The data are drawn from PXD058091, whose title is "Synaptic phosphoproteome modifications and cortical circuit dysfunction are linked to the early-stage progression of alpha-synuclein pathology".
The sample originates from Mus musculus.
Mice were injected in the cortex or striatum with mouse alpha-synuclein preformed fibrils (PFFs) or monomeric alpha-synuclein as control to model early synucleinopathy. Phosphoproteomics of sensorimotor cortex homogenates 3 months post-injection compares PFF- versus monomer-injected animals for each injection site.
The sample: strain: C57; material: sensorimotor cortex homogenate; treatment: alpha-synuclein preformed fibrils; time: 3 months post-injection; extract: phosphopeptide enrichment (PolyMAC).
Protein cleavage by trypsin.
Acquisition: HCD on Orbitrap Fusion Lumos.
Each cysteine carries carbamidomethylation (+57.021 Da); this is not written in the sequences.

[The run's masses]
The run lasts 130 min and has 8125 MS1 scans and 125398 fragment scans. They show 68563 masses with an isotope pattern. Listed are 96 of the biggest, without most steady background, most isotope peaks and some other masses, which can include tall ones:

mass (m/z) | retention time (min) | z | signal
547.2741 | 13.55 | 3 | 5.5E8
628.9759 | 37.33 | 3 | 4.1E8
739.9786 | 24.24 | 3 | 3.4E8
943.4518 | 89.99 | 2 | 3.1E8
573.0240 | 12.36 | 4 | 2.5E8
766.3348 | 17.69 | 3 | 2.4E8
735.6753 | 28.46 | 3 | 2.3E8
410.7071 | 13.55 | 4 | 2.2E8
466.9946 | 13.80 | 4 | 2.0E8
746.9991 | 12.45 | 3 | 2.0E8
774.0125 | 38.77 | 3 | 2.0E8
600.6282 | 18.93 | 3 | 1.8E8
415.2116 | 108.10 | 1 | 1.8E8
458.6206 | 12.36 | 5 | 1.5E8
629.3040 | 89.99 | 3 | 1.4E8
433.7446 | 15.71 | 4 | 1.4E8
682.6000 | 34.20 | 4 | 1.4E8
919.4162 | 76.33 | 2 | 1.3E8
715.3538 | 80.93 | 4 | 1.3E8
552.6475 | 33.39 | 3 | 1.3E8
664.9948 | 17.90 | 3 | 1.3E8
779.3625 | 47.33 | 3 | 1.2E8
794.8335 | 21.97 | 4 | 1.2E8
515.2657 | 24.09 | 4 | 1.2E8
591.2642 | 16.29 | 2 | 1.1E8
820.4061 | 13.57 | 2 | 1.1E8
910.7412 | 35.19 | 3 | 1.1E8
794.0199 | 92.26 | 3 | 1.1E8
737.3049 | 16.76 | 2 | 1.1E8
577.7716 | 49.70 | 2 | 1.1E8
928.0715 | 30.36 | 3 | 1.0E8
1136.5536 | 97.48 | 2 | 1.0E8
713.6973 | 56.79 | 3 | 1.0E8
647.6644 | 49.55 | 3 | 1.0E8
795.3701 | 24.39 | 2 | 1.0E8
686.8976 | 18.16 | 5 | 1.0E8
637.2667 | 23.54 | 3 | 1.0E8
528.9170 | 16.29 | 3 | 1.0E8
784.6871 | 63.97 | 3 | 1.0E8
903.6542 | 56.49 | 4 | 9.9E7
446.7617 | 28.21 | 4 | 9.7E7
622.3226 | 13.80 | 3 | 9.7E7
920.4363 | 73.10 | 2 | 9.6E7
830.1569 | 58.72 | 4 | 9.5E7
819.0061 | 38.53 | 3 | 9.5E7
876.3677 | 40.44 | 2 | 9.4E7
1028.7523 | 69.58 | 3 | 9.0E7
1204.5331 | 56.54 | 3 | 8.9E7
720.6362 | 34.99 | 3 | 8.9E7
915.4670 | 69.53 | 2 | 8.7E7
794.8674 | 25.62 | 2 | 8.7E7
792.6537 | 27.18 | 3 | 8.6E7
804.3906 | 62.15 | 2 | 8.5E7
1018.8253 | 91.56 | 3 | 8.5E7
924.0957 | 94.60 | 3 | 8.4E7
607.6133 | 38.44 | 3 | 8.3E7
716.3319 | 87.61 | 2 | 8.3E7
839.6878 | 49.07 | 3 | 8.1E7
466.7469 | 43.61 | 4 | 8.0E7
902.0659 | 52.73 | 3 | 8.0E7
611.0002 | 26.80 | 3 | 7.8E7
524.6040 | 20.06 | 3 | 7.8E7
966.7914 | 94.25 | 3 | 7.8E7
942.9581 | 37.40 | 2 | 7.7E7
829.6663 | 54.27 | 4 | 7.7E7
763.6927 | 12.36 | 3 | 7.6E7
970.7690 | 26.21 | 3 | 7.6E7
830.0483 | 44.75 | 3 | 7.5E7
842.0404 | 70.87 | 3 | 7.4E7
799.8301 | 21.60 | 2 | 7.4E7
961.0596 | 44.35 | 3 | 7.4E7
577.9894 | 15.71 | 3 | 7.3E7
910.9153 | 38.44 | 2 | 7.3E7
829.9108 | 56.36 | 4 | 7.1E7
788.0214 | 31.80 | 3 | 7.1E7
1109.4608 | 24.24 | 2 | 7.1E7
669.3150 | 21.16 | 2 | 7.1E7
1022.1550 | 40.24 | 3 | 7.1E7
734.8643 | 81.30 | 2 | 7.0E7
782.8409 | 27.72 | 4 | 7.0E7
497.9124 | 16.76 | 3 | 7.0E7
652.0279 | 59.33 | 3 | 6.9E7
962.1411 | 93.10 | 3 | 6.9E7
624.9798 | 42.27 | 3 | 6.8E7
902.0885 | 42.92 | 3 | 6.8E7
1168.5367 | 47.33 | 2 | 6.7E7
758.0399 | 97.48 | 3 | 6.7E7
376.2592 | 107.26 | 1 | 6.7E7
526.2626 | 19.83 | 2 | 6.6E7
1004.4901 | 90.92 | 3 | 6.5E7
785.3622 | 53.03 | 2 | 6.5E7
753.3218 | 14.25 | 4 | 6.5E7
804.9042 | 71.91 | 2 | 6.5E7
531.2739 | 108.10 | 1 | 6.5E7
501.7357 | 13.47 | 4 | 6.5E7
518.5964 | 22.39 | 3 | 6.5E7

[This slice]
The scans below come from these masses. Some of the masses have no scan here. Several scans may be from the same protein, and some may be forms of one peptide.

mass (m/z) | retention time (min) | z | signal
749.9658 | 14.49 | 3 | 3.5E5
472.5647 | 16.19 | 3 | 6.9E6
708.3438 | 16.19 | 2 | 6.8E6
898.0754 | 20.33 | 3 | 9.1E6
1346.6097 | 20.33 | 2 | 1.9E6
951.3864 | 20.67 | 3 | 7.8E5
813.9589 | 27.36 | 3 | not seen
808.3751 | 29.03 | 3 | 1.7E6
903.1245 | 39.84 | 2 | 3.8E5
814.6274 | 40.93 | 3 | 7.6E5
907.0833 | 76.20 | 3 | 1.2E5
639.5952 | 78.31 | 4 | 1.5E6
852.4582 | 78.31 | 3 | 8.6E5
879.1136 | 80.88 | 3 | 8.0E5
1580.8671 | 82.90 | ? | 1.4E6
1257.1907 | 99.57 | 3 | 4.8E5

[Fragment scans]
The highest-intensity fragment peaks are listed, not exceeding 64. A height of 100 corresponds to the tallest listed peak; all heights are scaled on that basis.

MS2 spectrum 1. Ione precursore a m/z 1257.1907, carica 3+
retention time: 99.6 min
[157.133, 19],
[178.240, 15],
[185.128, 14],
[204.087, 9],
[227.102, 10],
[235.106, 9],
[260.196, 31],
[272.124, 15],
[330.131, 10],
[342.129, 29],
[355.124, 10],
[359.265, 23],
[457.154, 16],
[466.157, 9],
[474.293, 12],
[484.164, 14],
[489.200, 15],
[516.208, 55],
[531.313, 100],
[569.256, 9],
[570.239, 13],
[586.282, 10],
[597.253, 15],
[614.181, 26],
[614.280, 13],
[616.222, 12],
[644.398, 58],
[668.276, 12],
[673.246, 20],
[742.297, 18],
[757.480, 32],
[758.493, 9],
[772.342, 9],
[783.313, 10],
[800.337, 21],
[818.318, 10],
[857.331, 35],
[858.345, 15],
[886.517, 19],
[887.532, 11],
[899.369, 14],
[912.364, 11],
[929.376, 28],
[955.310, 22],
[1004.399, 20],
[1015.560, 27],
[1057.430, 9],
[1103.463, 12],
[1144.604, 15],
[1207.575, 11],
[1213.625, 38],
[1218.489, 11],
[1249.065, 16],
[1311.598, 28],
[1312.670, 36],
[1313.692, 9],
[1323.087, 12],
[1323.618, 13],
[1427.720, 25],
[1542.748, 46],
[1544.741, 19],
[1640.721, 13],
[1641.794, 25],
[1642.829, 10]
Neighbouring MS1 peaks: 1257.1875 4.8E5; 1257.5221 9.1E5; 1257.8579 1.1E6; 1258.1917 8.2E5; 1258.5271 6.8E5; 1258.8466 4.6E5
Interpreted peaks: 260.196 is y2 +LK, 359.265 is y3 +V, 474.293 is y4 +D, 531.313 is y5 +G, 644.398 is y6 +L, 757.480 is y7 +L, 886.517 is y8 +E, 1015.560 is y9 +E, 1144.604 is y10 +E, 1311.598 is y11 +S(+79.97), 1640.721 is y14 +DDV, 185.128 is b2 +AL, 614.280 is b6, 800.337 is b8 +AD, 929.376 is b9 +E, 1213.625 is y11-H3PO4, 1427.720 is y13-H3PO4, 1542.748 is y14-H3PO4, 1641.794 is y15-H3PO4, 597.253 is b6-NH3, 668.276 is b7-NH3, 783.313 is b8-NH3, 912.364 is b9-NH3, 157.133 is a2, 586.282 is a6, 772.342 is a8, 227.102 is internal-EP, 235.106 is internal-SF, 272.124 is internal-GDV, 330.131 is internal-VDD, 342.129 is internal-DEP, 457.154 is internal-DPED, 489.200 is internal-PEDF, 614.181 is internal-PSFS(+79.97)D
Sequence: ALENGEADEPSFS(+79.97)DPEDFVDDVS(+79.97)EEELLGDVLK (low) or ALENGEADEPS(+79.97)FSDPEDFVDDVS(+79.97)EEELLGDVLK (low)
Same sequence; the site is what is uncertain.

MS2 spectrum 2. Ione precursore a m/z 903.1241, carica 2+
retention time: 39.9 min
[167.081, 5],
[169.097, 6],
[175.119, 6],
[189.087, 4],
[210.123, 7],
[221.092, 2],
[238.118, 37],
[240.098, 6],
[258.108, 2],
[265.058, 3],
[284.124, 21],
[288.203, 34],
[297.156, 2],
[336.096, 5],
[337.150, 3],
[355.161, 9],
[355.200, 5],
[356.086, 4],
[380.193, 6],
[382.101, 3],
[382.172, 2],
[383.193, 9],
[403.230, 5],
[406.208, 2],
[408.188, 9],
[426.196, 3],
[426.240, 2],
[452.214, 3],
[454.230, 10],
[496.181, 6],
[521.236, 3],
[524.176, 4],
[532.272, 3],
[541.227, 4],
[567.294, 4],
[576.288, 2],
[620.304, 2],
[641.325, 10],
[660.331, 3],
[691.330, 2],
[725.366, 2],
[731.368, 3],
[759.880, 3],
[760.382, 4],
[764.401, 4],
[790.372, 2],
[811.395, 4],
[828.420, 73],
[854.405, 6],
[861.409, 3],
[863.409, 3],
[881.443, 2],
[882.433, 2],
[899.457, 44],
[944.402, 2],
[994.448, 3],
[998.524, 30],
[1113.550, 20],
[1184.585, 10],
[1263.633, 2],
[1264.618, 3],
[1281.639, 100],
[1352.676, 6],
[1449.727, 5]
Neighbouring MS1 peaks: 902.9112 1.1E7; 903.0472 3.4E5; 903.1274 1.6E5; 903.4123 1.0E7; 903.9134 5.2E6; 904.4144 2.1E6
Interpreted peaks: nothing assigned
Sequence: unidentified

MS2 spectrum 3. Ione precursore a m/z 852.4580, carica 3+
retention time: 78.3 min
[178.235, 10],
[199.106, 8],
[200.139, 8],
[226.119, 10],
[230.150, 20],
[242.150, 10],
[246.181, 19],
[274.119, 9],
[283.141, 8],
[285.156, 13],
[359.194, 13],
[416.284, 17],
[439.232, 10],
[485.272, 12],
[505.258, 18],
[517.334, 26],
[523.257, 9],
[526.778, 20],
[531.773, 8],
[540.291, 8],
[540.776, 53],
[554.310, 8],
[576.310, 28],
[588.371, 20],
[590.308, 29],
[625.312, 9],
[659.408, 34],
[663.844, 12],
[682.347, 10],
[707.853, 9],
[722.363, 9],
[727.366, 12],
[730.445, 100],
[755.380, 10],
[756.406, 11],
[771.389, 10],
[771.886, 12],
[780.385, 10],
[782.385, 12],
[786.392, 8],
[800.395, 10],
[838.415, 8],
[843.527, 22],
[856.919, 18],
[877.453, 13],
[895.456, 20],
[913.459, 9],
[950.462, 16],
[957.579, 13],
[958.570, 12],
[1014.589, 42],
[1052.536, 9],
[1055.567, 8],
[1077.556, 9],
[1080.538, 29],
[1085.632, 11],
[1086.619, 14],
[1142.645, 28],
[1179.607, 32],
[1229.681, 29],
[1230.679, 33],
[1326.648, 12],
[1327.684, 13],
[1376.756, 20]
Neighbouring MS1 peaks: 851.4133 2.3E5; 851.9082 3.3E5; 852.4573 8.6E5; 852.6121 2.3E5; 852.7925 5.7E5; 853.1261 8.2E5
Interpreted peaks: 246.181 is y2 +VK, 416.284 is y4 +GL, 517.334 is y5 +T, 588.371 is y6 +A, 659.408 is y7 +A, 730.445 is y8 +A, 843.527 is y9 +I, 957.579 is y10 +N, 1014.589 is y11 +G, 1085.632 is y12 +A, 1142.645 is y13 +G, 1229.681 is y14 +S, 1376.756 is y15 +F, 230.150 is b2 +TK, 359.194 is b3 +E, 782.385 is b7, 895.456 is b8 +L, 505.258 is b10^2 +GG, 1080.538 is b11 +A, 540.776 is b11^2, 1179.607 is b12 +V, 590.308 is b12^2, 663.844 is b13^2 +F, 771.389 is b16^2 +SGA, 856.919 is b18^2 +GN, 913.459 is b19^2 +I, 877.453 is b8-H2O, 439.232 is b8-H2O^2, 531.773 is b11-H2O^2, 727.366 is b15-NH3^2, 285.156 is internal-GNI, 771.886 is b16^2 isotope, 1230.679 is y14 isotope
Sequence: TKEQASHLGGAVFSGAGNIAAATGLVK (very high)

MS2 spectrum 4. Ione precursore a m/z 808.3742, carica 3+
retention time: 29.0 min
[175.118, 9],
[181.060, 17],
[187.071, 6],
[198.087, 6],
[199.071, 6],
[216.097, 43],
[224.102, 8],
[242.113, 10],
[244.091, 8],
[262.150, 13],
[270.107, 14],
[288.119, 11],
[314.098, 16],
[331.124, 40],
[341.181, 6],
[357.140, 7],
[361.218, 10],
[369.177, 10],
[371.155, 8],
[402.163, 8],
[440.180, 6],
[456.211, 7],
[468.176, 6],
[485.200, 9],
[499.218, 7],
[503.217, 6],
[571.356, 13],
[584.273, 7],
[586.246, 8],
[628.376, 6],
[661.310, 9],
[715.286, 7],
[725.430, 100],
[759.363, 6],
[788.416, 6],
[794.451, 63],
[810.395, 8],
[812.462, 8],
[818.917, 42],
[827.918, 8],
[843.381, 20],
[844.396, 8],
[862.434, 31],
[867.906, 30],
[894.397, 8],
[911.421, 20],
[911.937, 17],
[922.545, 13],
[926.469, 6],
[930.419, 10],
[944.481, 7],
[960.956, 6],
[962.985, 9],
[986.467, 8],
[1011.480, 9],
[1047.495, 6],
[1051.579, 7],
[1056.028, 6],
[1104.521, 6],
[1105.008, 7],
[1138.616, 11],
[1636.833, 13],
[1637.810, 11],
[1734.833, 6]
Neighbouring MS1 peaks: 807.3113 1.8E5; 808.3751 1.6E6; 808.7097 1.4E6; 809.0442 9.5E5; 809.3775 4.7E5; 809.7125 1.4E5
Interpreted peaks: 175.118 is y1 +R, 262.150 is y2 +S, 361.218 is y3 +V, 571.356 is y5 +PI, 628.376 is y6 +G, 725.430 is y7 +P, 867.906 is y16^2, 911.421 is y17^2 +S, 960.956 is y18^2 +V, 1011.480 is y19^2 +T, 1104.521 is y21^2 +DA, 216.097 is b2 +SQ, 331.124 is b3 +D, 402.163 is b4 +A, 503.217 is b5 +T, 843.381 is b9, 930.419 is b10 +S, 794.451 is y8-H3PO4, 922.545 is y9-H3PO4, 1051.579 is y10-H3PO4, 1138.616 is y11-H3PO4, 1636.833 is y16-H3PO4, 818.917 is y16-H3PO4^2, 862.434 is y17-H3PO4^2, 198.087 is b2-H2O, 199.071 is b2-NH3, 314.098 is b3-NH3, 485.200 is b5-H2O, 584.273 is b6-H2O, 187.071 is internal-DA, 224.102 is internal-SPG-H2O, 242.113 is internal-SPG, 244.091 is internal-QD, 270.107 is internal-DAT-H2O, 288.119 is internal-DAT, 341.181 is internal-VSPG, 371.155 is internal-PGSE, 499.218 is internal-PGSEQ, 586.246 is internal-PGSEQS
Sequence: SQDATVSPGSEQSEKS(+79.97)PGPIVSR (very high)

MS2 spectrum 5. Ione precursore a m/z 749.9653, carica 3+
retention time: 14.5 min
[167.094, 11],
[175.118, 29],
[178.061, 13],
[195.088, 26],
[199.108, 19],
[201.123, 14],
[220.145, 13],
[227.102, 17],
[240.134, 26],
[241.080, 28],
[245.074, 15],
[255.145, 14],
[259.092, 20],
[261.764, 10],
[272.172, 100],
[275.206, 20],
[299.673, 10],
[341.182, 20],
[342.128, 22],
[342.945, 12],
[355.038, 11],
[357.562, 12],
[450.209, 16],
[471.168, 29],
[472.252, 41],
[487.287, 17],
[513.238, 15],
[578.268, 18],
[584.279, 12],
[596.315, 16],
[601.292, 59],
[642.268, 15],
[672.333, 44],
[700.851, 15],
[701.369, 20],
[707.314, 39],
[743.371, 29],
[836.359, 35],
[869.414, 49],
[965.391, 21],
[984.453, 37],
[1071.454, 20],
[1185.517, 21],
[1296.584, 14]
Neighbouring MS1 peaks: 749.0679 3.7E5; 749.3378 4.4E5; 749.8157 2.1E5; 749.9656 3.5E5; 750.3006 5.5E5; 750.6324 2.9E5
Interpreted peaks: 175.118 is y1 +R, 272.172 is y2 +P, 472.252 is y4 +AE, 601.292 is y5 +E, 672.333 is y6 +A, 743.371 is y7 +A, 195.088 is b2 +GH, 450.209 is b5 +PSA, 578.268 is b7 +GA, 707.314 is b8 +E, 836.359 is b9 +E, 965.391 is b10 +E, 255.145 is y2-NH3, 869.414 is y9-H3PO4, 984.453 is y10-H3PO4, 1071.454 is y11-H3PO4, 1185.517 is y13-H3PO4, 167.094 is a2, 199.108 is internal-EP-CO, 227.102 is internal-EP, 241.080 is internal-EE-H2O, 259.092 is internal-EE
Sequence: GHPSAGAEEEGGSDGS(+79.97)AAEAEPR (very high)

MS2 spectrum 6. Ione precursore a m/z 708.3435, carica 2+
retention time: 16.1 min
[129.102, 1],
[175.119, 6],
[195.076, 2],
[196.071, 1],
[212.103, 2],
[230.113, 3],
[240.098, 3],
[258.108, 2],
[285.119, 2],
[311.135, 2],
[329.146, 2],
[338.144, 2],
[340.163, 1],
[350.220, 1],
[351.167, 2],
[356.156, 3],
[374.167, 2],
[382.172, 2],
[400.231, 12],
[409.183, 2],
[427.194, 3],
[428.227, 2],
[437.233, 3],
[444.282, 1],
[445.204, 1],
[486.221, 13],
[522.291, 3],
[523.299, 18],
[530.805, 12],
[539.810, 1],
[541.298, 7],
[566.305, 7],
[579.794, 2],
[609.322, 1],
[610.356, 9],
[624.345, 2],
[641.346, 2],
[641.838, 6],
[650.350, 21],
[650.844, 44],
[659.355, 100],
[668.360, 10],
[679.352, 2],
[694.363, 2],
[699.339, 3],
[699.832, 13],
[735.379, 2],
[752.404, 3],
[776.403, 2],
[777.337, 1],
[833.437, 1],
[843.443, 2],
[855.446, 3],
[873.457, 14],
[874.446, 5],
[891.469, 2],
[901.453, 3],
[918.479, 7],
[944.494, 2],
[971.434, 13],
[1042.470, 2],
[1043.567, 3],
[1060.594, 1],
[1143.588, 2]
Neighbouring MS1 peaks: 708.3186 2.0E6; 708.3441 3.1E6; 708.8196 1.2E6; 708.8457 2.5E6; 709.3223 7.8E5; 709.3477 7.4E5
Interpreted peaks: 175.119 is y1 +R, 400.231 is y3 +PQ, 579.794 is y9^2, 258.108 is b2 +QE, 624.345 is b5 +PLR, 752.404 is b6 +Q, 566.305 is y5-H3PO4, 694.363 is y6-H3PO4, 1060.594 is y9-H3PO4, 530.805 is y9-H3PO4^2, 240.098 is b2-H2O, 735.379 is b6-NH3, 918.479 is b8-H3PO4, 1143.588 is b10-H3PO4, 230.113 is a2, 659.355 is p-H3PO4^2, 699.339 is p-H2O^2, 699.832 is p-NH3^2
Sequence: QEPLRQPS(+79.97)PQR (very high)

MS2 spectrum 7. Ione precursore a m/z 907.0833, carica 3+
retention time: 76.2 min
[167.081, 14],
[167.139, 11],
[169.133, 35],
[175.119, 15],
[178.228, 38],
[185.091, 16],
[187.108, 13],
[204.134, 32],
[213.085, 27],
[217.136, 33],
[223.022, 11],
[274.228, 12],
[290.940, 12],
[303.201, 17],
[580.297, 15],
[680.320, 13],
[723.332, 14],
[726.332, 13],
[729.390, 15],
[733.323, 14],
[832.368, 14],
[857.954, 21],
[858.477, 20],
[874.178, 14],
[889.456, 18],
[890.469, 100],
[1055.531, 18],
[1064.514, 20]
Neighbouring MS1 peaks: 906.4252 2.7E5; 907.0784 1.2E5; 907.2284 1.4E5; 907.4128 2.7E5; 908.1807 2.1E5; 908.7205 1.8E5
Interpreted peaks: nothing assigned
Sequence: no peptide assigned

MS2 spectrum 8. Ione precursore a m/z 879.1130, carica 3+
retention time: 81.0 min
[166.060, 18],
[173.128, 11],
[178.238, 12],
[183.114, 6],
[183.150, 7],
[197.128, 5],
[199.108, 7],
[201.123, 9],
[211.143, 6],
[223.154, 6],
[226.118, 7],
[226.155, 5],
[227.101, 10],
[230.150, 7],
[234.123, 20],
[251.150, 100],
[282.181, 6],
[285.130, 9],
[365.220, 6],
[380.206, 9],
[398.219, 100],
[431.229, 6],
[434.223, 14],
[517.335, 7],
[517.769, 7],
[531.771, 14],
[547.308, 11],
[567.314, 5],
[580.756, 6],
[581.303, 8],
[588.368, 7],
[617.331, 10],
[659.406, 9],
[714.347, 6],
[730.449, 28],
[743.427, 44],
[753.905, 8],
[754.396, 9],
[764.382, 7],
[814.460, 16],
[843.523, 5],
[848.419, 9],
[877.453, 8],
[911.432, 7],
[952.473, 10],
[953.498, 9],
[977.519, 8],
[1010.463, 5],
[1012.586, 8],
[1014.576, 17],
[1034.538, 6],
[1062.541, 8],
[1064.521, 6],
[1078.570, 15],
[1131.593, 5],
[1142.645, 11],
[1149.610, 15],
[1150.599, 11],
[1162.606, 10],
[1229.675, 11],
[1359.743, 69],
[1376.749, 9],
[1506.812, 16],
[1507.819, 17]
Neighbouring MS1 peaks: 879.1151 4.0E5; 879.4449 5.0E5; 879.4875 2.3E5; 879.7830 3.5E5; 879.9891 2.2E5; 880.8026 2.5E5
Compared with scan 3, the neutral mass is about 79.97 Da heavier. Recurring here: that scan's y6, y7, y8, y9, y11, y13, y14 and y15. Shifted by that mass, divided by the ion's charge: that scan's b11^2 to 580.756.
Interpreted peaks: 517.335 is y5, 588.368 is y6 +A, 659.406 is y7 +A, 730.449 is y8 +A, 843.523 is y9 +I, 1014.576 is y11 +GN, 1142.645 is y13 +GA, 1229.675 is y14 +S, 1376.749 is y15 +F, 580.756 is b11^2, 877.453 is b8-H3PO4, 1062.541 is b11-H3PO4, 531.771 is b11-H3PO4^2, 581.303 is b12-H3PO4^2
Sequence: T(+79.97)KEQASHLGGAVFSGAGNIAAATGLVK (low) or TKEQAS(+79.97)HLGGAVFSGAGNIAAATGLVK (very low)
Same sequence; the site is what is uncertain.
Another precursor seems to contribute: IHFPLATYAPVISAEK/2 at m/z 878.99, with 251.150 is b2, 398.219 is b3, 434.223 is y4, 547.308 is y5, 743.427 is y7, 814.460 is y8, 977.519 is y9, 1078.570 is y10, 1149.610 is y11, 1359.743 is y13, 1506.812 is y14

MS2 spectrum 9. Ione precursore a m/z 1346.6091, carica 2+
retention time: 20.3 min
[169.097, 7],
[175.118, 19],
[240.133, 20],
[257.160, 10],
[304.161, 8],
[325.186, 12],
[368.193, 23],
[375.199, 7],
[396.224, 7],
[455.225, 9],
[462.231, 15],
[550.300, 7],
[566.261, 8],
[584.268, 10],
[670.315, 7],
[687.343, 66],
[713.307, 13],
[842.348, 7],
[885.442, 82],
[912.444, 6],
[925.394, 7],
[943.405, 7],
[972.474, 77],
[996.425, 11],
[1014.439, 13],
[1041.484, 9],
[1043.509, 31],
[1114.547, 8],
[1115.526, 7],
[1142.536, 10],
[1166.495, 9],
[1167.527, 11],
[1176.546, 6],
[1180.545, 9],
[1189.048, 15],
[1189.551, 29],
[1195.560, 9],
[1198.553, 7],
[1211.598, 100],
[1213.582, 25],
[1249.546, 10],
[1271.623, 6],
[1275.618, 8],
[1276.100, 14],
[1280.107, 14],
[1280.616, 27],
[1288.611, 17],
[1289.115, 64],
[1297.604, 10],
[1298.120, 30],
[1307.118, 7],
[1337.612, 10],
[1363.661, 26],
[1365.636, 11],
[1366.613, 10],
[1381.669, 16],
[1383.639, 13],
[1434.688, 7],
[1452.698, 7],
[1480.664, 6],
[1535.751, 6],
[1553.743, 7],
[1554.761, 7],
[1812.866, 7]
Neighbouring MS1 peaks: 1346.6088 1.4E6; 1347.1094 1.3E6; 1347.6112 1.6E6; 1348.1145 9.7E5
Interpreted peaks: 175.118 is y1 +R, 304.161 is y2 +E, 375.199 is y3 +A, 462.231 is y4 +S, 687.343 is y6 +PQ, 885.442 is y8 +PT, 972.474 is y9 +S, 1043.509 is y10 +A, 1114.547 is y11 +A, 1211.598 is y12 +P, 912.444 is b9, 1041.484 is b10 +E, 1142.536 is b11 +T, 1213.582 is b12 +A, 670.315 is y6-NH3, 1280.616 is y13-H3PO4, 1381.669 is y14-H3PO4, 1452.698 is y15-H3PO4, 1553.743 is y16-H3PO4, 550.300 is b6-NH3, 1195.560 is b12-H2O, 1383.639 is b14-H3PO4, 1297.604 is p-H3PO4^2, 1337.612 is p-H2O^2, 169.097 is internal-PA, 240.133 is internal-PAA, 368.193 is internal-PAAQ, 455.225 is internal-PAAQS, 584.268 is internal-PAAQSE
Sequence: AKPAAQSEEETATS(+79.97)PAASPTPQSAER (very high)

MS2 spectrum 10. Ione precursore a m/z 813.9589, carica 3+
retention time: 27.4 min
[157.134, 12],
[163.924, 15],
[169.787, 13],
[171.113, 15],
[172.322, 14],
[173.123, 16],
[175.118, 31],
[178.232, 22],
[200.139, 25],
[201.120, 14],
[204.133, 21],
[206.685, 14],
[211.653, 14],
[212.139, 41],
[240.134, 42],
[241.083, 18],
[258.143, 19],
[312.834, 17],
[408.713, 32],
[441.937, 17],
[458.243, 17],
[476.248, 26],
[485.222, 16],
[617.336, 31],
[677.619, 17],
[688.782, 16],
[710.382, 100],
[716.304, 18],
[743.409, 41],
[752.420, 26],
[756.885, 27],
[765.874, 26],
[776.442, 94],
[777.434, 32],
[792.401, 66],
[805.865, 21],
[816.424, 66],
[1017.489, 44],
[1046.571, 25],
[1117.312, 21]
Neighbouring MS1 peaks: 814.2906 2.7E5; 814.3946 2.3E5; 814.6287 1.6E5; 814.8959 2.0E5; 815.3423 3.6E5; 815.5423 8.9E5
Interpreted peaks: nothing assigned
Sequence: no reliable match

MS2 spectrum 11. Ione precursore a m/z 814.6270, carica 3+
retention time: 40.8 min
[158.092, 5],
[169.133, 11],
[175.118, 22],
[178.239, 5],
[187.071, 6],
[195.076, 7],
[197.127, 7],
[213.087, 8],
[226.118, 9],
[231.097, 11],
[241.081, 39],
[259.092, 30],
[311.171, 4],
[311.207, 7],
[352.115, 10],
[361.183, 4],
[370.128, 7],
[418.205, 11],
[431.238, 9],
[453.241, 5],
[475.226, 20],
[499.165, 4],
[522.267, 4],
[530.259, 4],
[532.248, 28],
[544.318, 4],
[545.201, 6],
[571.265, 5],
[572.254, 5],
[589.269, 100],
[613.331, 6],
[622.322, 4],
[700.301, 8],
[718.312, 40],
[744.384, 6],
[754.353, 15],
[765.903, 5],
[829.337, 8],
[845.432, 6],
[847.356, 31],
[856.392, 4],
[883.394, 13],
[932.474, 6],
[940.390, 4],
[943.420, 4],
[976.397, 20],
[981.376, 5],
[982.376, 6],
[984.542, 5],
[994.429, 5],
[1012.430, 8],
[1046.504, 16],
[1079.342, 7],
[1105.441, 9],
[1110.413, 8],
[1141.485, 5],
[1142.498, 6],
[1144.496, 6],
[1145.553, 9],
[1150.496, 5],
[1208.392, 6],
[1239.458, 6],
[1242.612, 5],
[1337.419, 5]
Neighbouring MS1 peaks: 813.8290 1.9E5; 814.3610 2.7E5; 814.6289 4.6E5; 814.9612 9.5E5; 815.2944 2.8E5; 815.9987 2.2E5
Interpreted peaks: 175.118 is y1 +R, 361.183 is y3 +GE, 418.205 is y4 +G, 475.226 is y5 +G, 532.248 is y6 +G, 589.269 is y7 +G, 718.312 is y8 +E, 847.356 is y9 +E, 976.397 is y10 +E, 1105.441 is y11 +E, 226.118 is b3 +AGP, 453.241 is b6 +LGG, 1079.342 is b10, 1208.392 is b11 +E, 158.092 is y1-NH3, 571.265 is y7-H2O, 700.301 is y8-H2O, 829.337 is y9-H2O, 522.267 is b7-H3PO4, 981.376 is b10-H3PO4, 1110.413 is b11-H3PO4, 1239.458 is b12-H3PO4, 187.071 is internal-EG, 231.097 is internal-EE-CO, 241.081 is internal-EE-H2O, 259.092 is internal-EE, 982.376 is b10-H3PO4 isotope
Sequence: AGPLGGS(+79.97)S(+79.97)YEEEEEEEGGGGGER (moderate) or AGPLGGS(+79.97)SY(+79.97)EEEEEEEGGGGGER (very low) or AGPLGGSS(+79.97)Y(+79.97)EEEEEEEGGGGGER (very low)
Same sequence; the site is what is uncertain.

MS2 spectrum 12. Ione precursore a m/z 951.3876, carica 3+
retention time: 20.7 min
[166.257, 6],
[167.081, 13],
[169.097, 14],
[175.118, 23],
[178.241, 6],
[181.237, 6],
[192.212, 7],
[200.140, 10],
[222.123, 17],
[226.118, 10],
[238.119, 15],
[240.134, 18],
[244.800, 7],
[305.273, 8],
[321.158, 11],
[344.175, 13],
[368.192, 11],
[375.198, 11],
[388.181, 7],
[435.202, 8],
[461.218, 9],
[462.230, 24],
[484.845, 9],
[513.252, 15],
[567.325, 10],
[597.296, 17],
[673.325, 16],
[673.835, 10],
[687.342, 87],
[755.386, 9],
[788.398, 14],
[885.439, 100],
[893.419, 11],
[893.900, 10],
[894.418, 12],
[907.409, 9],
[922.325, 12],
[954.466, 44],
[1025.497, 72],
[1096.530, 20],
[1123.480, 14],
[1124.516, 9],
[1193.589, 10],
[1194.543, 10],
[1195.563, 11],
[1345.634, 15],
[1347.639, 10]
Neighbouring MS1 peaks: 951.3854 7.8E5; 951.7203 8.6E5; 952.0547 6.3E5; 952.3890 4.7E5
Relative to scan 9, this peptide measures about 159.94 Da heavier. Shared peaks include that scan's y1, y3, y4, y6 and y8.
Interpreted peaks: 175.118 is y1 +R, 375.198 is y3 +AE, 462.230 is y4 +S, 687.342 is y6 +PQ, 344.175 is y6^2, 788.398 is y7 +T, 885.439 is y8 +P, 1123.480 is y10 +AS(+79.97), 200.140 is b2 +AK, 567.325 is b6, 954.466 is y9-H3PO4, 1025.497 is y10-H3PO4, 513.252 is y10-H3PO4^2, 1096.530 is y11-H3PO4, 1193.589 is y12-H3PO4, 597.296 is y12-H3PO4^2, 1124.516 is b11-H3PO4, 1195.563 is b12-H3PO4, 169.097 is internal-PA, 226.118 is internal-PQ, 240.134 is internal-PAA, 368.192 is internal-PAAQ
Sequence: AKPAAQS(+79.97)EEETATS(+79.97)PAAS(+79.97)PTPQSAER (moderate) or AKPAAQS(+79.97)EEETAT(+79.97)SPAAS(+79.97)PTPQSAER (very low) or AKPAAQSEEET(+79.97)ATS(+79.97)PAAS(+79.97)PTPQSAER (very low)
Same sequence; the site is what is uncertain.

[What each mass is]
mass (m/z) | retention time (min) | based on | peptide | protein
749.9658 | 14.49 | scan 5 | GHPSAGAEEEGGSDGS(+79.97)AAEAEPR | Eif3b
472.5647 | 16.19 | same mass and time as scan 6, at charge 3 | QEPLRQPS(+79.97)PQR | Nlgn3
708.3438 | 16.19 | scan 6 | QEPLRQPS(+79.97)PQR | Nlgn3
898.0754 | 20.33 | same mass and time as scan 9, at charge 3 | AKPAAQSEEETATS(+79.97)PAASPTPQSAER | Eif3b
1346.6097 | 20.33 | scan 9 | AKPAAQSEEETATS(+79.97)PAASPTPQSAER | Eif3b
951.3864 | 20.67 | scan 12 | AKPAAQS(+79.97)EEETATS(+79.97)PAAS(+79.97)PTPQSAER (site uncertain) | Eif3b
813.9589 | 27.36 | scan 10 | unknown | -
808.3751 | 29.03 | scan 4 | SQDATVSPGSEQSEKS(+79.97)PGPIVSR | Zc3hc1
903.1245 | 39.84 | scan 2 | unknown | -
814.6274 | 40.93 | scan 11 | AGPLGGS(+79.97)S(+79.97)YEEEEEEEGGGGGER (site uncertain) | Nectin1
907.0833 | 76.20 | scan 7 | unknown | -
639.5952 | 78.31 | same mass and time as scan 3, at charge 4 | TKEQASHLGGAVFSGAGNIAAATGLVK | Sncb
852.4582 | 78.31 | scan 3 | TKEQASHLGGAVFSGAGNIAAATGLVK | Sncb
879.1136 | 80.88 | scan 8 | T(+79.97)KEQASHLGGAVFSGAGNIAAATGLVK (site uncertain) | Sncb
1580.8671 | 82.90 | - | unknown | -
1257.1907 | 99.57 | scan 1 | ALENGEADEPSFS(+79.97)DPEDFVDDVS(+79.97)EEELLGDVLK (site uncertain) | Eif3b

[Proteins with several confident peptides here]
- Scans 1, 5, 9 and 12: 3 peptides of Eukaryotic translation initiation factor 3 subunit B (Eif3b, Q8JZQ9). These scans cover residues 62-87 and 108-163 of its 803 residues.